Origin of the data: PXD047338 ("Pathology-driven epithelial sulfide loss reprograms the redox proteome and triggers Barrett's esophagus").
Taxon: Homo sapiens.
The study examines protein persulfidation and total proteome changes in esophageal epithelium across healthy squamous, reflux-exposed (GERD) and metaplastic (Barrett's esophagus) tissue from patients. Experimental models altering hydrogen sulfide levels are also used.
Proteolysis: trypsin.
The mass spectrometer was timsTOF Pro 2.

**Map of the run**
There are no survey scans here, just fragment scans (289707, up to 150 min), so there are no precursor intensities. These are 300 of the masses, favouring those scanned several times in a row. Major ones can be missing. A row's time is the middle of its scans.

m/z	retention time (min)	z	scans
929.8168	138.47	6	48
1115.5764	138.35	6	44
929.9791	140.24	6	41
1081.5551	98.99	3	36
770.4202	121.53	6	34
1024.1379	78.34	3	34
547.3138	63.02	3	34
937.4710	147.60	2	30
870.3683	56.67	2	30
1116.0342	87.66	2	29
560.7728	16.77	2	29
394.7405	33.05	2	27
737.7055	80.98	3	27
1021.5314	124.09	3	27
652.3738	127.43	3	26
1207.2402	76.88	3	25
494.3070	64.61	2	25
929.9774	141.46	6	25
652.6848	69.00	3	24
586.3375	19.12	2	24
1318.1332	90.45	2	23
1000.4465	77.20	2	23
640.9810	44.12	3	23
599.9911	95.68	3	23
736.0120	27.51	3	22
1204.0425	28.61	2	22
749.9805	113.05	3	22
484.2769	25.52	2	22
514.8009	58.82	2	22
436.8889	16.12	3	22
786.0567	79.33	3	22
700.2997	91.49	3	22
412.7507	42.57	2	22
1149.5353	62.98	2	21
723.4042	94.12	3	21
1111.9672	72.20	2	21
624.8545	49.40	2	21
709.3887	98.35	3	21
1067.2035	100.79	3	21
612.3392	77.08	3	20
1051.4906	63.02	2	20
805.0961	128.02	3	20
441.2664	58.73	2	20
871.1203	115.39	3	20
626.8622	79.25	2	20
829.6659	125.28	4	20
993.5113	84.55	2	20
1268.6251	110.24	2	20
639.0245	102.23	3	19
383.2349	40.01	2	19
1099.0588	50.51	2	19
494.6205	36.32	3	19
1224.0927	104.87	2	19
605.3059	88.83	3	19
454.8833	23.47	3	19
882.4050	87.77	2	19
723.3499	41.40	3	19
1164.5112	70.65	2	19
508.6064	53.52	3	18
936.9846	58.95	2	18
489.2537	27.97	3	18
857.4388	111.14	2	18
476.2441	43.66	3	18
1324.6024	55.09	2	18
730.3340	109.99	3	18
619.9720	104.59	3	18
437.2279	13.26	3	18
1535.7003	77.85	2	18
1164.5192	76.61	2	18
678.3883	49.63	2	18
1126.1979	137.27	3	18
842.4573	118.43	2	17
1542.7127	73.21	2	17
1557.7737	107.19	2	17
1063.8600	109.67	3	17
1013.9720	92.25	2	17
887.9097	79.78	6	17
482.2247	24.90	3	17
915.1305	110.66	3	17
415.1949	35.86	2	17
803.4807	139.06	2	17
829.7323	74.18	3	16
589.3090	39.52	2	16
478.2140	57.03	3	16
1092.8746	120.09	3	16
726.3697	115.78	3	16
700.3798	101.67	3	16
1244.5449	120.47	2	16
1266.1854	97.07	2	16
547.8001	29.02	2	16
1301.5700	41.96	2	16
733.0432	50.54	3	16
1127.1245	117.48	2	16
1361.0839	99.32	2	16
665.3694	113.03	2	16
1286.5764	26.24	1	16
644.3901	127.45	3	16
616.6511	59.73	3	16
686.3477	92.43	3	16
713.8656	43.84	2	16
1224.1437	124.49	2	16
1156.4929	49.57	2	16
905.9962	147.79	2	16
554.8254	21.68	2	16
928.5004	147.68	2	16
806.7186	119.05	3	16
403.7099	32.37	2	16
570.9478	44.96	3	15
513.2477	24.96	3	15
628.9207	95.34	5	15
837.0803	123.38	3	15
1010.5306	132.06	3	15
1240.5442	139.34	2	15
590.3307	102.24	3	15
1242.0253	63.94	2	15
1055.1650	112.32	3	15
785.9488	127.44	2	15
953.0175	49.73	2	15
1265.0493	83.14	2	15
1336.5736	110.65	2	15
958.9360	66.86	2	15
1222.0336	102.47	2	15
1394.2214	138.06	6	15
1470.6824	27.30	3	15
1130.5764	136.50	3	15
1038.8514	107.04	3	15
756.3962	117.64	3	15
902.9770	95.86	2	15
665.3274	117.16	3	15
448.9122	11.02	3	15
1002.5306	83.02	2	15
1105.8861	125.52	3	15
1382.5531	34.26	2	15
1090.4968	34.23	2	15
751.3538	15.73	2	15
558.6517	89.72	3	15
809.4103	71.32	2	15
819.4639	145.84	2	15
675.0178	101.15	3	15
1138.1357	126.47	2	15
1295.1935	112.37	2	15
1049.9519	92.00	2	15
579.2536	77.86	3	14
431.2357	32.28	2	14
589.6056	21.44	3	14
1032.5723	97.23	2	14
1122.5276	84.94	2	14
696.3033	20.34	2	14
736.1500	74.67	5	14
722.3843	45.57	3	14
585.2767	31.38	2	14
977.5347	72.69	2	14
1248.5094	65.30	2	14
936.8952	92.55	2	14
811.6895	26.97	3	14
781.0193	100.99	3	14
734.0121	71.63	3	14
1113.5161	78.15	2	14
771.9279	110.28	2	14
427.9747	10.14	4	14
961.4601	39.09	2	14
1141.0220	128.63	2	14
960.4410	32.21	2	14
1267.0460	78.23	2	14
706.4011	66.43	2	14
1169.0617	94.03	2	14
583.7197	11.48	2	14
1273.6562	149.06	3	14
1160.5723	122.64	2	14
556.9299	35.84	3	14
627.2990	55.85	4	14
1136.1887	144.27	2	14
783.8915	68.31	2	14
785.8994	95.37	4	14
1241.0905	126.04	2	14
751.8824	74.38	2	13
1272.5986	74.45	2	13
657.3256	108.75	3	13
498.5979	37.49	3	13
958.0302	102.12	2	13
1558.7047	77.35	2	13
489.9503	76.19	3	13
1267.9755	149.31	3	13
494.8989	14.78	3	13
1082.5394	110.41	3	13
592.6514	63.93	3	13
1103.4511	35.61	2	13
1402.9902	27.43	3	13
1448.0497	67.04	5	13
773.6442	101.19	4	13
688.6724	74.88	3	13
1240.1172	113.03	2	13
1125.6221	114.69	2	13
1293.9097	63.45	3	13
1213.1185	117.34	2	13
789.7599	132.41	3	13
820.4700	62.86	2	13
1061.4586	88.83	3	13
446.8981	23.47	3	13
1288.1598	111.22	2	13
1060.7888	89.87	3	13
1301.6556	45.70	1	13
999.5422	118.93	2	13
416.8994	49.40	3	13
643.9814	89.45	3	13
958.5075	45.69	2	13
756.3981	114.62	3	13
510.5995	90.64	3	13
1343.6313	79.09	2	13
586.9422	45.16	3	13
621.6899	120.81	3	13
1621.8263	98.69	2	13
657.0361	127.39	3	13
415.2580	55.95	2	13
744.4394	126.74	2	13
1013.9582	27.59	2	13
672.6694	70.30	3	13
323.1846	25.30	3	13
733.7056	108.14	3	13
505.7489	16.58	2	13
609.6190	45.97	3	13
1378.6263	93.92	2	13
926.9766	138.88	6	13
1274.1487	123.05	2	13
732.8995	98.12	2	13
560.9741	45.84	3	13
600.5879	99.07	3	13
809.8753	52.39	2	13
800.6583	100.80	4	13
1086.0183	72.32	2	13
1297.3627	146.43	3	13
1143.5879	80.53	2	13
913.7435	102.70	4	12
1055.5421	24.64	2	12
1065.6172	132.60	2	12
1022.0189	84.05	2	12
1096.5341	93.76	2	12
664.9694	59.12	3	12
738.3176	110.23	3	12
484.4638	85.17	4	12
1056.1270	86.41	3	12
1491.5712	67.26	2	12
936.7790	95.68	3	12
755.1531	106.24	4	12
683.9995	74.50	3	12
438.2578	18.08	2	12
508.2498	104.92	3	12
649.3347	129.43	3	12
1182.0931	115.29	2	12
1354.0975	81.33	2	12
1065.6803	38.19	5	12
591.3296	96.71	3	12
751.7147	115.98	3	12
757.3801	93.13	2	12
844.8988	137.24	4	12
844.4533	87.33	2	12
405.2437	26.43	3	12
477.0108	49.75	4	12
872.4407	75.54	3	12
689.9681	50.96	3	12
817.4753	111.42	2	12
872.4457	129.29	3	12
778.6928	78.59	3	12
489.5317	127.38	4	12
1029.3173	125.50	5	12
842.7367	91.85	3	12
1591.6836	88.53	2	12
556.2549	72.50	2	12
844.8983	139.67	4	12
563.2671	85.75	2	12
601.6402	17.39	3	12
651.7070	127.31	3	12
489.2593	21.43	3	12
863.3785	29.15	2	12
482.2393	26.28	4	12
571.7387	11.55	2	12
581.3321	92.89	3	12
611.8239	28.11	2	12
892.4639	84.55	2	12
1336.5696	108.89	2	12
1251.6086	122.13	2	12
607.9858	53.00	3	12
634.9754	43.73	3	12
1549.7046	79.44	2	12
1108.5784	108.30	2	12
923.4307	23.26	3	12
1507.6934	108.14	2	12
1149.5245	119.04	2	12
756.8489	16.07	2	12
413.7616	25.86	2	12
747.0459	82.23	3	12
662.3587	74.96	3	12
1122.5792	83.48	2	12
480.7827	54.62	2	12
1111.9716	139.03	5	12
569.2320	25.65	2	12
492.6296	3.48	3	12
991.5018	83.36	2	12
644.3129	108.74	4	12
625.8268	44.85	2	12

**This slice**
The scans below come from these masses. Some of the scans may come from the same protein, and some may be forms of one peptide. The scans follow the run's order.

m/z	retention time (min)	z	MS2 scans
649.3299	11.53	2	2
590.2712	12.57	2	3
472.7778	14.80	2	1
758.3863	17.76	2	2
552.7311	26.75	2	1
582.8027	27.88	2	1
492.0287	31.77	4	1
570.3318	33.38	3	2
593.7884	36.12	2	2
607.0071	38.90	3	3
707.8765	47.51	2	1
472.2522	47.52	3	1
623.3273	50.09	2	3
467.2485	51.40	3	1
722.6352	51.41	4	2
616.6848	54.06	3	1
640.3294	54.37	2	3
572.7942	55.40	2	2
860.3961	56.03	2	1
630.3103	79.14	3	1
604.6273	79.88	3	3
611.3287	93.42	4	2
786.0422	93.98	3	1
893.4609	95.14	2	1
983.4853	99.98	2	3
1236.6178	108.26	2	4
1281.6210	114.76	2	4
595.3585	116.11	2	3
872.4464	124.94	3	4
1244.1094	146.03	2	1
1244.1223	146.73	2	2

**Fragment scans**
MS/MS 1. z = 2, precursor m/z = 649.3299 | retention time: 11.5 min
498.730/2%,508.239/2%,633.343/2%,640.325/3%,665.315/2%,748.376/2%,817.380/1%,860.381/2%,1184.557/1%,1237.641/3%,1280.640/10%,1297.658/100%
Suggested sequence: LGIHEDSTNRR - strong
Source protein: Heat shock protein HSP 90-beta (HSP90AB1, P08238)
Explained peaks:
498.730  y8-H2O++
633.343  y5
640.325  prec-H2O++
665.315  b6
748.376  y6
860.381  y7-NH3
1184.557  y10
1297.658  prec

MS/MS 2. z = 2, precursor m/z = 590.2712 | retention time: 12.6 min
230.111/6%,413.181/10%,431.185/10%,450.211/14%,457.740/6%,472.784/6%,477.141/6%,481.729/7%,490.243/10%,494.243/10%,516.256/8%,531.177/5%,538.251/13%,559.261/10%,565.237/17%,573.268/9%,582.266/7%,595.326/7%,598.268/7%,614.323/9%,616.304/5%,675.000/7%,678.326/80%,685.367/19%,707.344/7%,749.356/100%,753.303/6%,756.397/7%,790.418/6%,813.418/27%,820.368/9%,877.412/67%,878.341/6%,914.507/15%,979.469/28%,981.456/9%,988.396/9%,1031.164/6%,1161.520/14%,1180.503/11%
Suggested sequence: SNTGAAIDQM(ox)R - very strong
Source protein: Collagen alpha-5(VI) chain (COL6A5, A8TX70)
Explained peaks:
230.111  int TGA
413.181  b5-H2O
431.185  b5
450.211  y3
565.237  y4
614.323  y5-CH4SO
678.326  y5
749.356  y6
756.397  y7-CH4SO
813.418  y8-CH4SO
877.412  y8
988.396  b10-NH3

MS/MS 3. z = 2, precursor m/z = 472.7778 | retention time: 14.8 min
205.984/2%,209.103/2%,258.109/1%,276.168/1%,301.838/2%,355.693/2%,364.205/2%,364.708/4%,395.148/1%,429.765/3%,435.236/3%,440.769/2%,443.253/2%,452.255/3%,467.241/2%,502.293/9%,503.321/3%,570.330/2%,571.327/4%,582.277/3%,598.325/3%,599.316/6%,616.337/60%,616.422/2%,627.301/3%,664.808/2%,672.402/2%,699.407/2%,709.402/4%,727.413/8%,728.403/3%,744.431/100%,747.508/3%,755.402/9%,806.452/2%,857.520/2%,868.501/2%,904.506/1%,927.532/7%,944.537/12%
Suggested sequence: SIKNEVVR - very strong
Source protein: Collagen alpha-5(VI) chain (COL6A5, A8TX70)
Explained peaks:
364.205  y6-NH3++
443.253  b4
502.293  y4
598.325  y5-H2O
599.316  y5-NH3
616.337  y5
727.413  y6-NH3
744.431  y6
857.520  y7

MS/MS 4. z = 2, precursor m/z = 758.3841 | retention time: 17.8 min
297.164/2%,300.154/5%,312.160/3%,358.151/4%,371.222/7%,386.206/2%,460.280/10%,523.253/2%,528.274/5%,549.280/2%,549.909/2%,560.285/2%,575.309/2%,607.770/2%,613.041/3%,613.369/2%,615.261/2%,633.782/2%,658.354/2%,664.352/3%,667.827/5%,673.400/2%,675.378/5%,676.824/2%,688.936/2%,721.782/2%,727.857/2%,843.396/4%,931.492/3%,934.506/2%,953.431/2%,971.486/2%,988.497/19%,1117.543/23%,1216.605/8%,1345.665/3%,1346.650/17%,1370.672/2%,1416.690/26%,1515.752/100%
Suggested sequence: VAEVEGEQVDNKAK - very strong
Source protein: Mitochondrial proton/calcium exchanger protein (LETM1, O95202)
Explained peaks:
300.154  b3
460.280  y4
528.274  b5
575.309  y5
676.824  b13-NH3++
931.492  y8
971.486  y9-NH3
988.497  y9
1117.543  y10
1216.605  y11
1345.665  y12
1416.690  y13
1515.752  prec

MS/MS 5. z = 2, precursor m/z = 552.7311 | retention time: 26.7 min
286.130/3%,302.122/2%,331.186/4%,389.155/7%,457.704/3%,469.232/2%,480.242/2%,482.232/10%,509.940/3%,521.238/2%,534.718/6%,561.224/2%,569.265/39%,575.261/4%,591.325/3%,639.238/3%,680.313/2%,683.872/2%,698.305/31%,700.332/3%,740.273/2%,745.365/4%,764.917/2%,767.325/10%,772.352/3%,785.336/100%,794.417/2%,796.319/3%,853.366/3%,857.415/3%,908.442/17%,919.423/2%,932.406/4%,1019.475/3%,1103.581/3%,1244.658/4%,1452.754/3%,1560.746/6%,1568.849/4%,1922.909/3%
Suggested sequence: DGFSESYGSR - very strong
Source protein: Collagen alpha-5(VI) chain (COL6A5, A8TX70)
Explained peaks:
457.704  y8-H2O++
482.232  y4
569.265  y5
698.305  y6
767.325  y7-H2O
785.336  y7
932.406  y8

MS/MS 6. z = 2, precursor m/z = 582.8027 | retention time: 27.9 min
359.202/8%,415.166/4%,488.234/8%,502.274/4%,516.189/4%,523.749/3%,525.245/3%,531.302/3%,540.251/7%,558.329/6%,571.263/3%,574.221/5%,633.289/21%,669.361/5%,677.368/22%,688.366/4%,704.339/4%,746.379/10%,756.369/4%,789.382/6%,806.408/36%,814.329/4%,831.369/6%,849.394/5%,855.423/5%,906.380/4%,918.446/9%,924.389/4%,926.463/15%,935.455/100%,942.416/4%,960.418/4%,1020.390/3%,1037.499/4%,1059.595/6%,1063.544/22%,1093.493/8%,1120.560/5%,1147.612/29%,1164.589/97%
Suggested sequence: TKEEFQLNR - very strong
Source protein: Collagen alpha-5(VI) chain (COL6A5, A8TX70)
Explained peaks:
488.234  b4
677.368  y5
789.382  y6-NH3
806.408  y6
935.455  y7
1063.544  y8
1164.589  prec

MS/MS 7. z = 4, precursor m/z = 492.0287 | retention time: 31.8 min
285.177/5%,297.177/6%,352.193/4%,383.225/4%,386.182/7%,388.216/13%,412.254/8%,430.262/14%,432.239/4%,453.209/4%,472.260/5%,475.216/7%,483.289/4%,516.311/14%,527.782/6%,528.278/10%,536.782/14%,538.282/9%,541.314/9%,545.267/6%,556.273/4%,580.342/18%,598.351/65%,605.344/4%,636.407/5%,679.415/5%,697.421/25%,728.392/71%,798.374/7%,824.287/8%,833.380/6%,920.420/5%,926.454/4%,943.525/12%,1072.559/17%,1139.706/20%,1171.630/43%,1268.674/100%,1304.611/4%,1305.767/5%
Suggested sequence: KSLTPAVPVESKPDKPSGK - very strong
Source protein: Calpastatin (CAST, P20810)
Explained peaks:
383.225  int LTPA
388.216  y4
412.254  b4-H2O
430.262  b4
472.260  y9++
516.311  y5
527.782  y10-H2O++
536.782  y10++
580.342  b6-H2O
598.351  b6
679.415  b7-H2O
697.421  b7
728.392  y7
943.525  y9
1072.559  y10
1171.630  y11
1268.674  y12

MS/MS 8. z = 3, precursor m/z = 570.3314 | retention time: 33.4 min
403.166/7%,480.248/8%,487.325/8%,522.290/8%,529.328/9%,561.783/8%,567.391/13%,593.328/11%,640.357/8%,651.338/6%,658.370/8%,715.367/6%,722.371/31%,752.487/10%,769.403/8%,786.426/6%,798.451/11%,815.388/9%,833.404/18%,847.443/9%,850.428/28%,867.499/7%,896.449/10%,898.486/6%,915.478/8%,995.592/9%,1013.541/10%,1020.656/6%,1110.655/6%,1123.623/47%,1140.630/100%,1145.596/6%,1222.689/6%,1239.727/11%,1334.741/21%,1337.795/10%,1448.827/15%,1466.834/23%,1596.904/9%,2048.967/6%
Suggested sequence: LEEVKDKDGKPLLPK - strong
Source protein: Calpastatin (CAST, P20810)
Explained peaks:
567.391  y5
798.451  y14++
1110.655  y10
1334.741  b12-H2O
1337.795  y12
1448.827  b13-NH3
1466.834  y13

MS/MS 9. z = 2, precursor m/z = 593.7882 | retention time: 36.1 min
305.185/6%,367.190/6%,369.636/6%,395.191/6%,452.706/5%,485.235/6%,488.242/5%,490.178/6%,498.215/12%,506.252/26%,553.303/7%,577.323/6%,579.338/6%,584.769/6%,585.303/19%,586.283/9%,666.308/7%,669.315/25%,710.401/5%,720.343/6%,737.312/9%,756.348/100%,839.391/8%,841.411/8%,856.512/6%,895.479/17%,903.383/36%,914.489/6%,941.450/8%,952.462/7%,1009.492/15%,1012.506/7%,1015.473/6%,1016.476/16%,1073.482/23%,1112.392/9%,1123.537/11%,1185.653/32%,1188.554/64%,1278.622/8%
Suggested sequence: LGLM(ox)SYSNSAK - very strong
Source protein: Collagen alpha-5(VI) chain (COL6A5, A8TX70)
Explained peaks:
305.185  y3
488.242  y5-H2O
506.252  y5
669.315  y6
756.348  y7
903.383  y8
952.462  y9-CH4SO
1009.492  y10-CH4SO
1016.476  y9
1073.482  y10

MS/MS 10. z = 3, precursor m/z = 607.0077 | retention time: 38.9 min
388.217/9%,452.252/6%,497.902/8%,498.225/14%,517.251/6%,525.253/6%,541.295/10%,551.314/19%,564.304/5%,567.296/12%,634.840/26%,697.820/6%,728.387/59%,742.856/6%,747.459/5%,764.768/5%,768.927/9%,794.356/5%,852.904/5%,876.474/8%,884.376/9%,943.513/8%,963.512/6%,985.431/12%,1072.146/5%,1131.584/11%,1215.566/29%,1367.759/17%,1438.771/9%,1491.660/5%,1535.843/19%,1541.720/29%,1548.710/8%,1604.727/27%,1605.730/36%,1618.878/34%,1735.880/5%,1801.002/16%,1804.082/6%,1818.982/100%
Suggested sequence: SLT(-h2o)PAVPVESKPDKPSGK - weak; else S(-h2o)LTPAVPVESKPDKPSGK - weak
Source protein: Calpastatin (CAST, P20810)
Explained peaks under the best match:
388.217  y4
452.252  b5
541.295  int PVESK
551.314  b6
634.840  y12++
728.387  y7
876.474  b9
943.513  y9
963.512  b10
1367.759  y13
1438.771  y14
1535.843  y15
1618.878  y16
1818.982  prec

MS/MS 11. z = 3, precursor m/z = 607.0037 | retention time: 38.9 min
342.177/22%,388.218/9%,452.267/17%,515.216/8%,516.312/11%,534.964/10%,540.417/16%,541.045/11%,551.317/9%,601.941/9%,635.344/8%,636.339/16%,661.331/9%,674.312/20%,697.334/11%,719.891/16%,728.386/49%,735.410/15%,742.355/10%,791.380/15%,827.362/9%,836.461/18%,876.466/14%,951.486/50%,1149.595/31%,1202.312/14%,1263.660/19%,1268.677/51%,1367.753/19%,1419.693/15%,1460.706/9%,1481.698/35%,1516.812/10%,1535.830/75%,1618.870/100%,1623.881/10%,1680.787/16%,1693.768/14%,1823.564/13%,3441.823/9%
Suggested sequence: SLT(-h2o)PAVPVESKPDKPSGK - weak; else S(-h2o)LTPAVPVESKPDKPSGK - weak
Source protein: Calpastatin (CAST, P20810)
Explained peaks under the best match:
388.218  y4
516.312  y5
551.317  b6
719.891  y14++
728.386  y7
876.466  b9
1268.677  y12
1367.753  y13
1535.830  y15
1618.870  y16

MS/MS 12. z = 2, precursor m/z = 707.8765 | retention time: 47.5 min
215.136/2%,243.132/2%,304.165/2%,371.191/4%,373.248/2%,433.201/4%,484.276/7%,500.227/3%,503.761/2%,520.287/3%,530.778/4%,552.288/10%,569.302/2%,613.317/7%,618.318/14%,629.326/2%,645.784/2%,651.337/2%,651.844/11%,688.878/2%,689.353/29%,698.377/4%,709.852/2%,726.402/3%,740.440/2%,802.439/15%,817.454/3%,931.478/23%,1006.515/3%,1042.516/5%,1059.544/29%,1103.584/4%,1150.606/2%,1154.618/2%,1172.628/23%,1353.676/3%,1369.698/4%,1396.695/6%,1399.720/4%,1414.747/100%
Suggested sequence: IELQEIAGKEER - very strong
Source protein: Collagen alpha-5(VI) chain (COL6A5, A8TX70)
Explained peaks:
215.136  a2
243.132  b2
304.165  y2
371.191  int ELQ
433.201  y3
484.276  b4
613.317  b5
618.318  y5
651.337  y11++
689.353  y6
726.402  b6
802.439  y7
931.478  y8
1042.516  y9-NH3
1059.544  y9
1154.618  y10-H2O
1172.628  y10
1414.747  prec

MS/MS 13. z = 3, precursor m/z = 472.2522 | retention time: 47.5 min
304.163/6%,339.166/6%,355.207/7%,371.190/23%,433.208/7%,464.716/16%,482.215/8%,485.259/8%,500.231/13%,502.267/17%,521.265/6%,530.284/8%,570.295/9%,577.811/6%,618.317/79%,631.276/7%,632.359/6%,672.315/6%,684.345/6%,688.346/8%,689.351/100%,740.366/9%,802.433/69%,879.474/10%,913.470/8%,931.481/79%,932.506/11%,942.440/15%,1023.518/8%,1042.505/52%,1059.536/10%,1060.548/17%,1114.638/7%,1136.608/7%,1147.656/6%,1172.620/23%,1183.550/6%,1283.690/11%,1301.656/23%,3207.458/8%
The same neutral mass as scan 12, in a different charge state and at about the same time. The peaks in common include that scan's y2, y3, y5, y6, y7, y8, y9 and y10.
Suggested sequence: IELQEIAGKEER - very strong
Source protein: Collagen alpha-5(VI) chain (COL6A5, A8TX70)
Explained peaks:
304.163  y2
371.190  int ELQ
433.208  y3
500.231  int ELQE
521.265  y9-H2O++
530.284  y9++
577.811  y10-H2O++
618.317  y5
672.315  y6-NH3
689.351  y6
802.433  y7
913.470  y8-H2O
931.481  y8
1042.505  y9-NH3
1059.536  y9
1172.620  y10
1301.656  y11

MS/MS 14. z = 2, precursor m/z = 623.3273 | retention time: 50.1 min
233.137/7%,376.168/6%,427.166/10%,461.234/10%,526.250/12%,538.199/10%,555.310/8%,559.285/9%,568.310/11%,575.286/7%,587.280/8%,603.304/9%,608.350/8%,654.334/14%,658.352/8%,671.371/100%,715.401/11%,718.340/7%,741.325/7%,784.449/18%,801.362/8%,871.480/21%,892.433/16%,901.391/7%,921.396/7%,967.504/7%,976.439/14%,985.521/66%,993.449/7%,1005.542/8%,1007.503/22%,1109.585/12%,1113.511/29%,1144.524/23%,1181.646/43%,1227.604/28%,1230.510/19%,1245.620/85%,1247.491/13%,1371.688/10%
Suggested sequence: M(ox)INSLPIEANK - very strong
Source protein: Collagen alpha-5(VI) chain (COL6A5, A8TX70)
Explained peaks:
461.234  y4
575.286  b5
654.334  b6-H2O
671.371  y6
784.449  y7
871.480  y8
967.504  b9-H2O
985.521  b9

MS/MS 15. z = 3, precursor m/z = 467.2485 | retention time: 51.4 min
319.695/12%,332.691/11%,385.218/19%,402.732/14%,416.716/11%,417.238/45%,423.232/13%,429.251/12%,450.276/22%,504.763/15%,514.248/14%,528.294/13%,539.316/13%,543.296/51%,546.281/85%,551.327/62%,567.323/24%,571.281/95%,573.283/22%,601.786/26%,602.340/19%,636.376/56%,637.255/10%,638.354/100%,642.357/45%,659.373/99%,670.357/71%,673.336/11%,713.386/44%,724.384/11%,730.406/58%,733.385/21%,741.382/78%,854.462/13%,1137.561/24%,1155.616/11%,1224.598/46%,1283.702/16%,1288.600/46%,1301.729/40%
Suggested sequence: VREGEVALEELR - strong
Source protein: Tuftelin (TUFT1, Q9NNX1)
Explained peaks:
385.218  b3
417.238  y3
546.281  y4
571.281  b5
642.357  y5-NH3
659.373  y5
670.357  b6
713.386  y6-NH3
730.406  y6
741.382  b7
854.462  b8

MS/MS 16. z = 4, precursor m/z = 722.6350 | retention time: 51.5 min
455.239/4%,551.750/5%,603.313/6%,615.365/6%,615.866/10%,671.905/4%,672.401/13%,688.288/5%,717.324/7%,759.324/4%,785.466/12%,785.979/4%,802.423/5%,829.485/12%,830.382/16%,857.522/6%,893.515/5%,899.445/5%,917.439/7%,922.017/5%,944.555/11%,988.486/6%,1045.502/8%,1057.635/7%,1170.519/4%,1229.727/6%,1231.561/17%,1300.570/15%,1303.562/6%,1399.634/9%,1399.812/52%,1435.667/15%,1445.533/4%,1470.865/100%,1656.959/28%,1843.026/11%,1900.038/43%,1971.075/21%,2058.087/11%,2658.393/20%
Suggested sequence: TKPQDM(ox)ISAGGESVAGITAISGKPGDKKK - very strong
Source protein: Calpastatin (CAST, P20810)
Explained peaks:
615.365  y12++
671.905  y13++
672.401  y6
717.324  b6
785.466  y16++
857.522  y8
893.515  y18++
899.445  b8-H2O
917.439  b8
922.017  y19++
944.555  y9
988.486  b9
1045.502  b10
1057.635  y10
1229.727  y12
1231.561  b12
1300.570  b13-H2O
1399.634  b14-H2O
1399.812  y14
1470.865  y15
1656.959  y17
1843.026  y19
1900.038  y20
1971.075  y21
2058.087  y22
2658.393  y27

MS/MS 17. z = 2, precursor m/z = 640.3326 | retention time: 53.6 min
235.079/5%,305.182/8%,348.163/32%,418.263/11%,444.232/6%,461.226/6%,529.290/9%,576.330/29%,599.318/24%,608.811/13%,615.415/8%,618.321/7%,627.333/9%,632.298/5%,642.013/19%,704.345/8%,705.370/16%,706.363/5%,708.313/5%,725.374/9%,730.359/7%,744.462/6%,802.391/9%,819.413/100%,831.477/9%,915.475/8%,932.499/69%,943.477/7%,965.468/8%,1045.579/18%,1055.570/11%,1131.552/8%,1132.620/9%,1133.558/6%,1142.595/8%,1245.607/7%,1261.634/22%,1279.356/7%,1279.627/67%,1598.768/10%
Suggested sequence: M(ox)SLINEGTLTGK - very strong
Source protein: Collagen alpha-5(VI) chain (COL6A5, A8TX70)
Explained peaks:
235.079  b2
305.182  y3
348.163  b3
418.263  y4
576.330  y6
705.370  y7
802.391  y8-NH3
819.413  y8
915.475  y9-NH3
932.499  y9
1045.579  y10
1132.620  y11
1133.558  b11

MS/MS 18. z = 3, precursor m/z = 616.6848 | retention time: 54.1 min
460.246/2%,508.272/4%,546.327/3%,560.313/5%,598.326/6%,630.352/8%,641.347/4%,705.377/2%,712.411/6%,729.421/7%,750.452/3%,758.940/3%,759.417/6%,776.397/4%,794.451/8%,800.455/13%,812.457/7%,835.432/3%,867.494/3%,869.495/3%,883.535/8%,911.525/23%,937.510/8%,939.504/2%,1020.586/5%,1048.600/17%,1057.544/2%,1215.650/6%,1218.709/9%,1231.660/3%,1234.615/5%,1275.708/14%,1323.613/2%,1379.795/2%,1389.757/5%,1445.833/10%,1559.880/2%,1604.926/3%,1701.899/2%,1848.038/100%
Suggested sequence: LRAEQITVHAVGIGAANK - very strong
Source protein: Collagen alpha-5(VI) chain (COL6A5, A8TX70)
Explained peaks:
460.246  y5
560.313  b10++
598.326  b5
630.352  y7
729.421  y8
758.940  b15++
794.451  b16++
800.455  y9
812.457  b7
883.535  a8
911.525  b8
937.510  y10
1020.586  a9
1048.600  b9
1275.708  b12
1445.833  b14
1848.038  prec

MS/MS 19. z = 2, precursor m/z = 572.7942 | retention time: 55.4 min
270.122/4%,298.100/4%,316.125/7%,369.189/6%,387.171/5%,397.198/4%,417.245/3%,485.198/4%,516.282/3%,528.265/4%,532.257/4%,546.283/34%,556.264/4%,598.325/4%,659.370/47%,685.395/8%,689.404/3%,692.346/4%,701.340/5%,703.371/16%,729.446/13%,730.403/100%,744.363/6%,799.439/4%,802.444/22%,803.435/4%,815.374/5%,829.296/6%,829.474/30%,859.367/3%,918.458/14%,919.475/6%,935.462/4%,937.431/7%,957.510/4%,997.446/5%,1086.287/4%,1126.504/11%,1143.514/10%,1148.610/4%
Against scan 15, the neutral mass is about 255.15 Da lighter. The peaks in common include scan 15's y3, y4, y5 and y6.
Suggested sequence: EGEVALEELR - very strong
Source protein: Tuftelin (TUFT1, Q9NNX1)
Explained peaks:
298.100  b3-H2O
417.245  y3
546.283  y4
659.370  y5
730.403  y6
829.474  y7

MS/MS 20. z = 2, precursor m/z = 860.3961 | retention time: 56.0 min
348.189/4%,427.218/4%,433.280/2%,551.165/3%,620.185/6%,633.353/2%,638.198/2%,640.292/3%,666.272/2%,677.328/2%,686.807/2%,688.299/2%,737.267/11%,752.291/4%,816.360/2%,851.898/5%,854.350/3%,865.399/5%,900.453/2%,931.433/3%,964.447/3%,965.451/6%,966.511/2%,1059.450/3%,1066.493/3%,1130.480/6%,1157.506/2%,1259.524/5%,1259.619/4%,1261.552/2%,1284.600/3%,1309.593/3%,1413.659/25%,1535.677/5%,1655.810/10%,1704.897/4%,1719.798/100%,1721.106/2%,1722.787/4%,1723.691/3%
Suggested sequence: IAYLEAENLEM(ox)HDR - strong
Source protein: Tuftelin (TUFT1, Q9NNX1)
Explained peaks:
348.189  b3
686.807  y11++
816.360  y6
1059.450  y8
1130.480  y9
1259.524  y10
1535.677  y12
1719.798  prec

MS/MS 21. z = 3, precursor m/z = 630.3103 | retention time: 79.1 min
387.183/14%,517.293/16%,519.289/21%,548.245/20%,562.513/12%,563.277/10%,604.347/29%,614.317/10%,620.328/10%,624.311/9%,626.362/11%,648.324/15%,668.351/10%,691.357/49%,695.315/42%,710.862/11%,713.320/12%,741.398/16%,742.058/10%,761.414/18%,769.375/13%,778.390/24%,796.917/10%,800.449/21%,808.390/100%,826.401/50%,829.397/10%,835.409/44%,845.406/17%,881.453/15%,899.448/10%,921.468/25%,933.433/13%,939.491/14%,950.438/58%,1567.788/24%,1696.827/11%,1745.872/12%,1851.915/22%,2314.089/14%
Suggested sequence: EADIHFLIDGSSSIQEK - strong
Source protein: Collagen alpha-5(VI) chain (COL6A5, A8TX70)
Explained peaks:
387.183  y3-NH3
517.293  y4
548.245  b5-H2O
624.311  prec-H2O+++
691.357  y6
695.315  b6-H2O
713.320  b6
778.390  y7
808.390  b7-H2O
826.401  b7
835.409  y8
921.468  b8-H2O
939.491  b8
950.438  y9

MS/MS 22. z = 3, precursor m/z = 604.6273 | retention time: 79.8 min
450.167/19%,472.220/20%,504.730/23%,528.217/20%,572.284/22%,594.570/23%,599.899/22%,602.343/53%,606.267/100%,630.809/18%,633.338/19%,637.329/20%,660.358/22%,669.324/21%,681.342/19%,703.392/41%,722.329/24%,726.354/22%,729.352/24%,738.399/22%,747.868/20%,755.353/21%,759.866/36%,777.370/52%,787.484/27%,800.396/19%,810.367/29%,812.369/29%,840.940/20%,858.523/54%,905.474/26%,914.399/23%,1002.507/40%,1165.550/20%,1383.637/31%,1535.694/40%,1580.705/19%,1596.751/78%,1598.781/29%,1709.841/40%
Suggested sequence: TITLEVEPSDTIENVK with an aluminium ion in place of three protons (+23.958 Da) (unlocalised) - weak
Source protein: Ubiquitin-ribosomal protein eL40 fusion protein (UBA52, P62987) (or a close relative), if the peptide is right
Explained peaks:
602.343  y5
681.342  b6
703.392  y6
810.367  b7
905.474  y8
1002.507  y9
1383.637  y12
1580.705  y14-NH3

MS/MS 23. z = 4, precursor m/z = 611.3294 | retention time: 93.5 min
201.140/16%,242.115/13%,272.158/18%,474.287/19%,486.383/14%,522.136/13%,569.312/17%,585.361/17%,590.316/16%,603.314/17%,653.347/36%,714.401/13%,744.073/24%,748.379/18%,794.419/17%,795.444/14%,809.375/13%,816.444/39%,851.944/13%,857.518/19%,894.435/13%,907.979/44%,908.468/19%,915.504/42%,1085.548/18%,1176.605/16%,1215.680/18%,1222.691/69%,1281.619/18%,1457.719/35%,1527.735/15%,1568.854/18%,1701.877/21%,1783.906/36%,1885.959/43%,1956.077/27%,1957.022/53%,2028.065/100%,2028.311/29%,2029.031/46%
Suggested sequence: LTSLAAALDENKDGKVNIDDLVK - strong
Source protein: Mitochondrial proton/calcium exchanger protein (LETM1, O95202)
Explained peaks:
272.158  int SLA
474.287  y4
816.444  y7
907.979  y16++
915.504  y8
1215.680  y11
1568.854  y14-H2O
1701.877  y15
1885.959  y17
1957.022  y18
2028.065  y19

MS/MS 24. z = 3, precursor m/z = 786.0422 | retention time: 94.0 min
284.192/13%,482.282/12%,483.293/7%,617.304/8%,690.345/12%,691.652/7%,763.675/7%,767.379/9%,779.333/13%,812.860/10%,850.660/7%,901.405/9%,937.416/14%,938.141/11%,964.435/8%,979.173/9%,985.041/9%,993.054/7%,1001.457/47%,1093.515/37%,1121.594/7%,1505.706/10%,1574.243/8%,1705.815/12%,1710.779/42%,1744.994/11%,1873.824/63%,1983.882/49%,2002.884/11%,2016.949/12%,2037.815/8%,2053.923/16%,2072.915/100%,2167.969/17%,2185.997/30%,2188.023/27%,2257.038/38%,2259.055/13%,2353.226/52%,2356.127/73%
Suggested sequence: VALAQYSDEFHSEFHLSTFK - strong
Source protein: Collagen alpha-5(VI) chain (COL6A5, A8TX70)
Explained peaks:
284.192  b3
483.293  b5
690.345  y11++
812.860  b14++
937.416  y15++
1001.457  y16++
1093.515  y18++
1710.779  y14
1873.824  y15
1983.882  y16-H2O
2072.915  y17
2167.969  y18-H2O
2185.997  y18
2257.038  y19

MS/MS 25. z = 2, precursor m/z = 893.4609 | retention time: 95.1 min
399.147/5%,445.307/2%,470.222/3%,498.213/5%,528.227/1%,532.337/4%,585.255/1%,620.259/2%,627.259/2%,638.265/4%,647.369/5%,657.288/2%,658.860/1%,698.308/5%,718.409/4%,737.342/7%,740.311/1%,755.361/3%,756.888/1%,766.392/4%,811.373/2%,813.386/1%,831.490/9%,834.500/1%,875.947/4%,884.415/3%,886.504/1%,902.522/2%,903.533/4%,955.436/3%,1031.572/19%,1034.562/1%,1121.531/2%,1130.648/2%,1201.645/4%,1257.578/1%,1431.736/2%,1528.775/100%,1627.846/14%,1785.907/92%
Suggested sequence: GTVPDDAVEALADSLGKK - very strong
Source protein: Calpastatin (CAST, P20810)
Explained peaks:
445.307  y4
470.222  b5
532.337  y5
585.255  b6
627.259  int PDDAVE
647.369  y6
658.860  y13++
718.409  y7
737.342  b8-H2O
755.361  b8
831.490  y8
884.415  b9
902.522  y9
955.436  b10
1031.572  y10
1121.531  b12-H2O
1130.648  y11
1431.736  y14
1528.775  y15
1627.846  y16

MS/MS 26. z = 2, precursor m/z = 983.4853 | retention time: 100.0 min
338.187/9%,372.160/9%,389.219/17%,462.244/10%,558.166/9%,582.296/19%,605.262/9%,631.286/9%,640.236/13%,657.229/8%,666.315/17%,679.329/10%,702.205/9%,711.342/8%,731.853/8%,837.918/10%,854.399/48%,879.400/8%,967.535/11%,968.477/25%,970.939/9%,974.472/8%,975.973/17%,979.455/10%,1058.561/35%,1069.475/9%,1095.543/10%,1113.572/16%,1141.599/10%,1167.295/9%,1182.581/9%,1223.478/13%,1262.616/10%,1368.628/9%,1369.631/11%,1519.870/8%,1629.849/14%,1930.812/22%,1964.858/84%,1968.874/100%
Suggested sequence: LQNEIWSQISTYAEQR - strong
Source protein: Collagen alpha-5(VI) chain (COL6A5, A8TX70)
Explained peaks:
338.187  b3-H2O
666.315  y5
854.399  y7
974.472  prec-H2O++
1095.543  y9
1182.581  y10
1368.628  y11
1369.631  y11 iso1

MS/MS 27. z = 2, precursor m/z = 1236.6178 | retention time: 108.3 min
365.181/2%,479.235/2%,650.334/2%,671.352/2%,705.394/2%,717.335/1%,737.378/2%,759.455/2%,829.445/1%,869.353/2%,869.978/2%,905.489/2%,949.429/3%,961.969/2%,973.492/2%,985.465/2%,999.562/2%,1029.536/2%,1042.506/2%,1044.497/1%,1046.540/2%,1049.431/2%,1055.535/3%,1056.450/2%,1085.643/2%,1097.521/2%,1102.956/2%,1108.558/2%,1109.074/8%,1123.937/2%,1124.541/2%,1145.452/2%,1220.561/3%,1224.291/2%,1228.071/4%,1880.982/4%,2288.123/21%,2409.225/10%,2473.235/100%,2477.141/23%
Suggested sequence: LAPANGM(ox)PTGENVISVAELINAM(ox)K - weak
Source protein: Mitochondrial proton/calcium exchanger protein (LETM1, O95202), if the peptide is right
Explained peaks:
365.181  y3
479.235  y4
705.394  y6
905.489  y8
2288.123  y22

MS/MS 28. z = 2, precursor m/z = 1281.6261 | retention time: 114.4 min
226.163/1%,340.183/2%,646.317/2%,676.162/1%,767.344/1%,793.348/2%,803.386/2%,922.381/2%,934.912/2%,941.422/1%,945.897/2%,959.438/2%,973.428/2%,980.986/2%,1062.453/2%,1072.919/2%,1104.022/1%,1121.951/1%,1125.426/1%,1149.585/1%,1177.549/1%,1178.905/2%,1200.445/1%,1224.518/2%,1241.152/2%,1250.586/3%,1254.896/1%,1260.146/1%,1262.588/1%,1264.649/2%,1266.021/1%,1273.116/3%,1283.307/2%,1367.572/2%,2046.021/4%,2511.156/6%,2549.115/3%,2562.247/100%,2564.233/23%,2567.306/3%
Suggested sequence: VQQM(ox)IGQIDGLISQLEM(ox)DQQAGK - weak
Source protein: Mitochondrial proton/calcium exchanger protein (LETM1, O95202), if the peptide is right
Explained peaks:
646.317  y6
793.348  y7
922.381  y8
1104.022  y20++
1250.586  y11
1273.116  prec-NH3++
2562.247  prec

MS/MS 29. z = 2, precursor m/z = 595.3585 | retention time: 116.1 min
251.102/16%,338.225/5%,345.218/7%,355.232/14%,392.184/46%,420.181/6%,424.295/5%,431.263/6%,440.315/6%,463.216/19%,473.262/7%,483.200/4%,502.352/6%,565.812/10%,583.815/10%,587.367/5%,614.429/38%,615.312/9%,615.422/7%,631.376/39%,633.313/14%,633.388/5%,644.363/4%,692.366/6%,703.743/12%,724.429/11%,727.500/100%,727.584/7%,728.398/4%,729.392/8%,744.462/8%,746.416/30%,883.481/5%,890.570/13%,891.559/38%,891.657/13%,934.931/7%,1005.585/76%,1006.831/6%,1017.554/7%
Suggested sequence: ALDYILQIIK - strong
Source protein: Collagen alpha-5(VI) chain (COL6A5, A8TX70)
Explained peaks:
355.232  int ILQ
463.216  b4
614.429  y5
727.500  y6
890.570  y7
1005.585  y8

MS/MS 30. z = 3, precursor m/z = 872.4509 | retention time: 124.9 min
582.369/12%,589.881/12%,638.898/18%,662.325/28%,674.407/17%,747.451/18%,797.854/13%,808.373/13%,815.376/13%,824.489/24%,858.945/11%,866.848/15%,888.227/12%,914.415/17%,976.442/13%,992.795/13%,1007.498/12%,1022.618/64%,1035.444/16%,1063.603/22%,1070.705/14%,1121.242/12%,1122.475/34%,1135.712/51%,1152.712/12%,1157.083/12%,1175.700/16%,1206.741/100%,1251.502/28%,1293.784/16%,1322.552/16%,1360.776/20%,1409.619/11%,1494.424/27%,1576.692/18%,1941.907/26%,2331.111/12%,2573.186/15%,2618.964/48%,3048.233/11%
Suggested sequence: KQFPPILVVLASAESEDEVEEASK - strong
Source protein: Collagen alpha-5(VI) chain (COL6A5, A8TX70)
Explained peaks:
638.898  b12-NH3++
662.325  y6
674.407  b13-NH3++
747.451  b14++
824.489  b7
1022.618  b9
1035.444  y9
1122.475  y10
1135.712  b10
1206.741  b11
1251.502  y11
1293.784  b12
1322.552  y12
1409.619  y13
1576.692  y15-NH3

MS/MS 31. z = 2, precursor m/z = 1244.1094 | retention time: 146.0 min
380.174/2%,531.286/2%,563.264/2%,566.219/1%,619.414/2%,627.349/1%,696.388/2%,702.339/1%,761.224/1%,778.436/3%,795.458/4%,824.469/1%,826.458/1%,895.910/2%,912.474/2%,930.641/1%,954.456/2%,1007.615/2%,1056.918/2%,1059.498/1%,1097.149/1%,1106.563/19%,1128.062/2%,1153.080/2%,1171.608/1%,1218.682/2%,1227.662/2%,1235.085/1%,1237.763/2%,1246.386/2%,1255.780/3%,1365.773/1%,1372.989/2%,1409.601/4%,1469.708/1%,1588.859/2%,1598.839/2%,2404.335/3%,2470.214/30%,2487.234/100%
Suggested sequence: QFPPILVVLASAESEDEVEEASK - weak
Source protein: Collagen alpha-5(VI) chain (COL6A5, A8TX70), if the peptide is right
Explained peaks:
563.264  y5
778.436  b7-NH3
1007.615  b9
1106.563  y21++
1365.773  b13
1409.601  y13
2487.234  prec

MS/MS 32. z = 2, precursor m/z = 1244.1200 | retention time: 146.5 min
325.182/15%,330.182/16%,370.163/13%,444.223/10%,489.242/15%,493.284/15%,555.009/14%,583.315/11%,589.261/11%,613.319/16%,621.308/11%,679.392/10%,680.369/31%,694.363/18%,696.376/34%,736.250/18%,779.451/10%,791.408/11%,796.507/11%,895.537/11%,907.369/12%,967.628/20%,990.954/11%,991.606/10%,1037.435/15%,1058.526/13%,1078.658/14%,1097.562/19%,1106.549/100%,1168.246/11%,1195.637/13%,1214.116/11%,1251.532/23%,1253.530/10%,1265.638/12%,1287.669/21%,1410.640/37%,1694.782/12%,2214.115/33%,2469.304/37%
Suggested sequence: QFPPILVVLASAESEDEVEEASK - weak
Source protein: Collagen alpha-5(VI) chain (COL6A5, A8TX70), if the peptide is right
Explained peaks:
583.315  b5
679.392  b6-NH3
1078.658  b10
1097.562  y21-H2O++
1106.549  y21++
1251.532  y11

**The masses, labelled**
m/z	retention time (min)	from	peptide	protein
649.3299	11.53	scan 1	LGIHEDSTNRR	HSP90AB1
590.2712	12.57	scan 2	SNTGAAIDQM(ox)R	COL6A5
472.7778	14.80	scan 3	SIKNEVVR	COL6A5
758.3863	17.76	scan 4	VAEVEGEQVDNKAK	LETM1
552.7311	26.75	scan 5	DGFSESYGSR	COL6A5
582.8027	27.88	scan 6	TKEEFQLNR	COL6A5
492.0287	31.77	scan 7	KSLTPAVPVESKPDKPSGK	CAST
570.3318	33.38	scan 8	LEEVKDKDGKPLLPK	CAST
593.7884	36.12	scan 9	LGLM(ox)SYSNSAK	COL6A5
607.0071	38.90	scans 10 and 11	SLT(-h2o)PAVPVESKPDKPSGK (site uncertain)	CAST
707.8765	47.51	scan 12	IELQEIAGKEER	COL6A5
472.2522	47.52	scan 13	IELQEIAGKEER	COL6A5
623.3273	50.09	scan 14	M(ox)INSLPIEANK	COL6A5
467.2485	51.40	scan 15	VREGEVALEELR	TUFT1
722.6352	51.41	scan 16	TKPQDM(ox)ISAGGESVAGITAISGKPGDKKK	CAST
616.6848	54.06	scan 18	LRAEQITVHAVGIGAANK	COL6A5
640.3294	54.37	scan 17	M(ox)SLINEGTLTGK	COL6A5
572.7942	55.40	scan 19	EGEVALEELR	TUFT1
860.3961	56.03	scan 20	IAYLEAENLEM(ox)HDR	TUFT1
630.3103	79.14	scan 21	EADIHFLIDGSSSIQEK	COL6A5
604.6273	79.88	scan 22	TITLEVEPSDTIENVK + an aluminium ion in place of three protons (+23.958 Da) (site open) (only a guess)	UBA52 (or a close relative), if the peptide is right
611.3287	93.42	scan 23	LTSLAAALDENKDGKVNIDDLVK	LETM1
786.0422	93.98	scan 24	VALAQYSDEFHSEFHLSTFK	COL6A5
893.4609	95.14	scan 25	GTVPDDAVEALADSLGKK	CAST
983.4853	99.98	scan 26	LQNEIWSQISTYAEQR	COL6A5
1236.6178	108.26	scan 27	LAPANGM(ox)PTGENVISVAELINAM(ox)K (uncertain)	LETM1, if the peptide is right
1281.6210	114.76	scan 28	VQQM(ox)IGQIDGLISQLEM(ox)DQQAGK (uncertain)	LETM1, if the peptide is right
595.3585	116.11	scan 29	ALDYILQIIK	COL6A5
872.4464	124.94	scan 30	KQFPPILVVLASAESEDEVEEASK	COL6A5
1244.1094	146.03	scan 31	QFPPILVVLASAESEDEVEEASK (uncertain)	COL6A5, if the peptide is right
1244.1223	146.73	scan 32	QFPPILVVLASAESEDEVEEASK (uncertain)	COL6A5, if the peptide is right

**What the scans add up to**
- Scans 2, 3, 5, 6, 9, 12, 13, 14, 17, 18, 21, 24, 26, 29 and 30: 14 peptides of Collagen alpha-5(VI) chain (COL6A5, A8TX70). These scans cover residues 56-66, 69-88, 132-155, 274-284, 312-322, 324-333, 413-428, 440-456, 524-533, 566-595, 607-614, 676-684 and 698-709 of its 2615 residues. Scans 31 and 32 may belong here too.
- Scans 4 and 23: 2 peptides of Mitochondrial proton/calcium exchanger protein (LETM1, O95202). These scans cover residues 452-465 and 668-690 of its 739 residues. Scans 27 and 28 may belong here too.
- Scans 7, 8, 10, 11, 16 and 25: 5 peptides of Calpastatin (CAST, P20810). These scans cover residues 101-129, 132-150, 427-444 and 483-497 of its 708 residues.
- Scans 15, 19 and 20: 3 peptides of Tuftelin (TUFT1, Q9NNX1). These scans cover residues 250-261 and 330-343 of its 390 residues.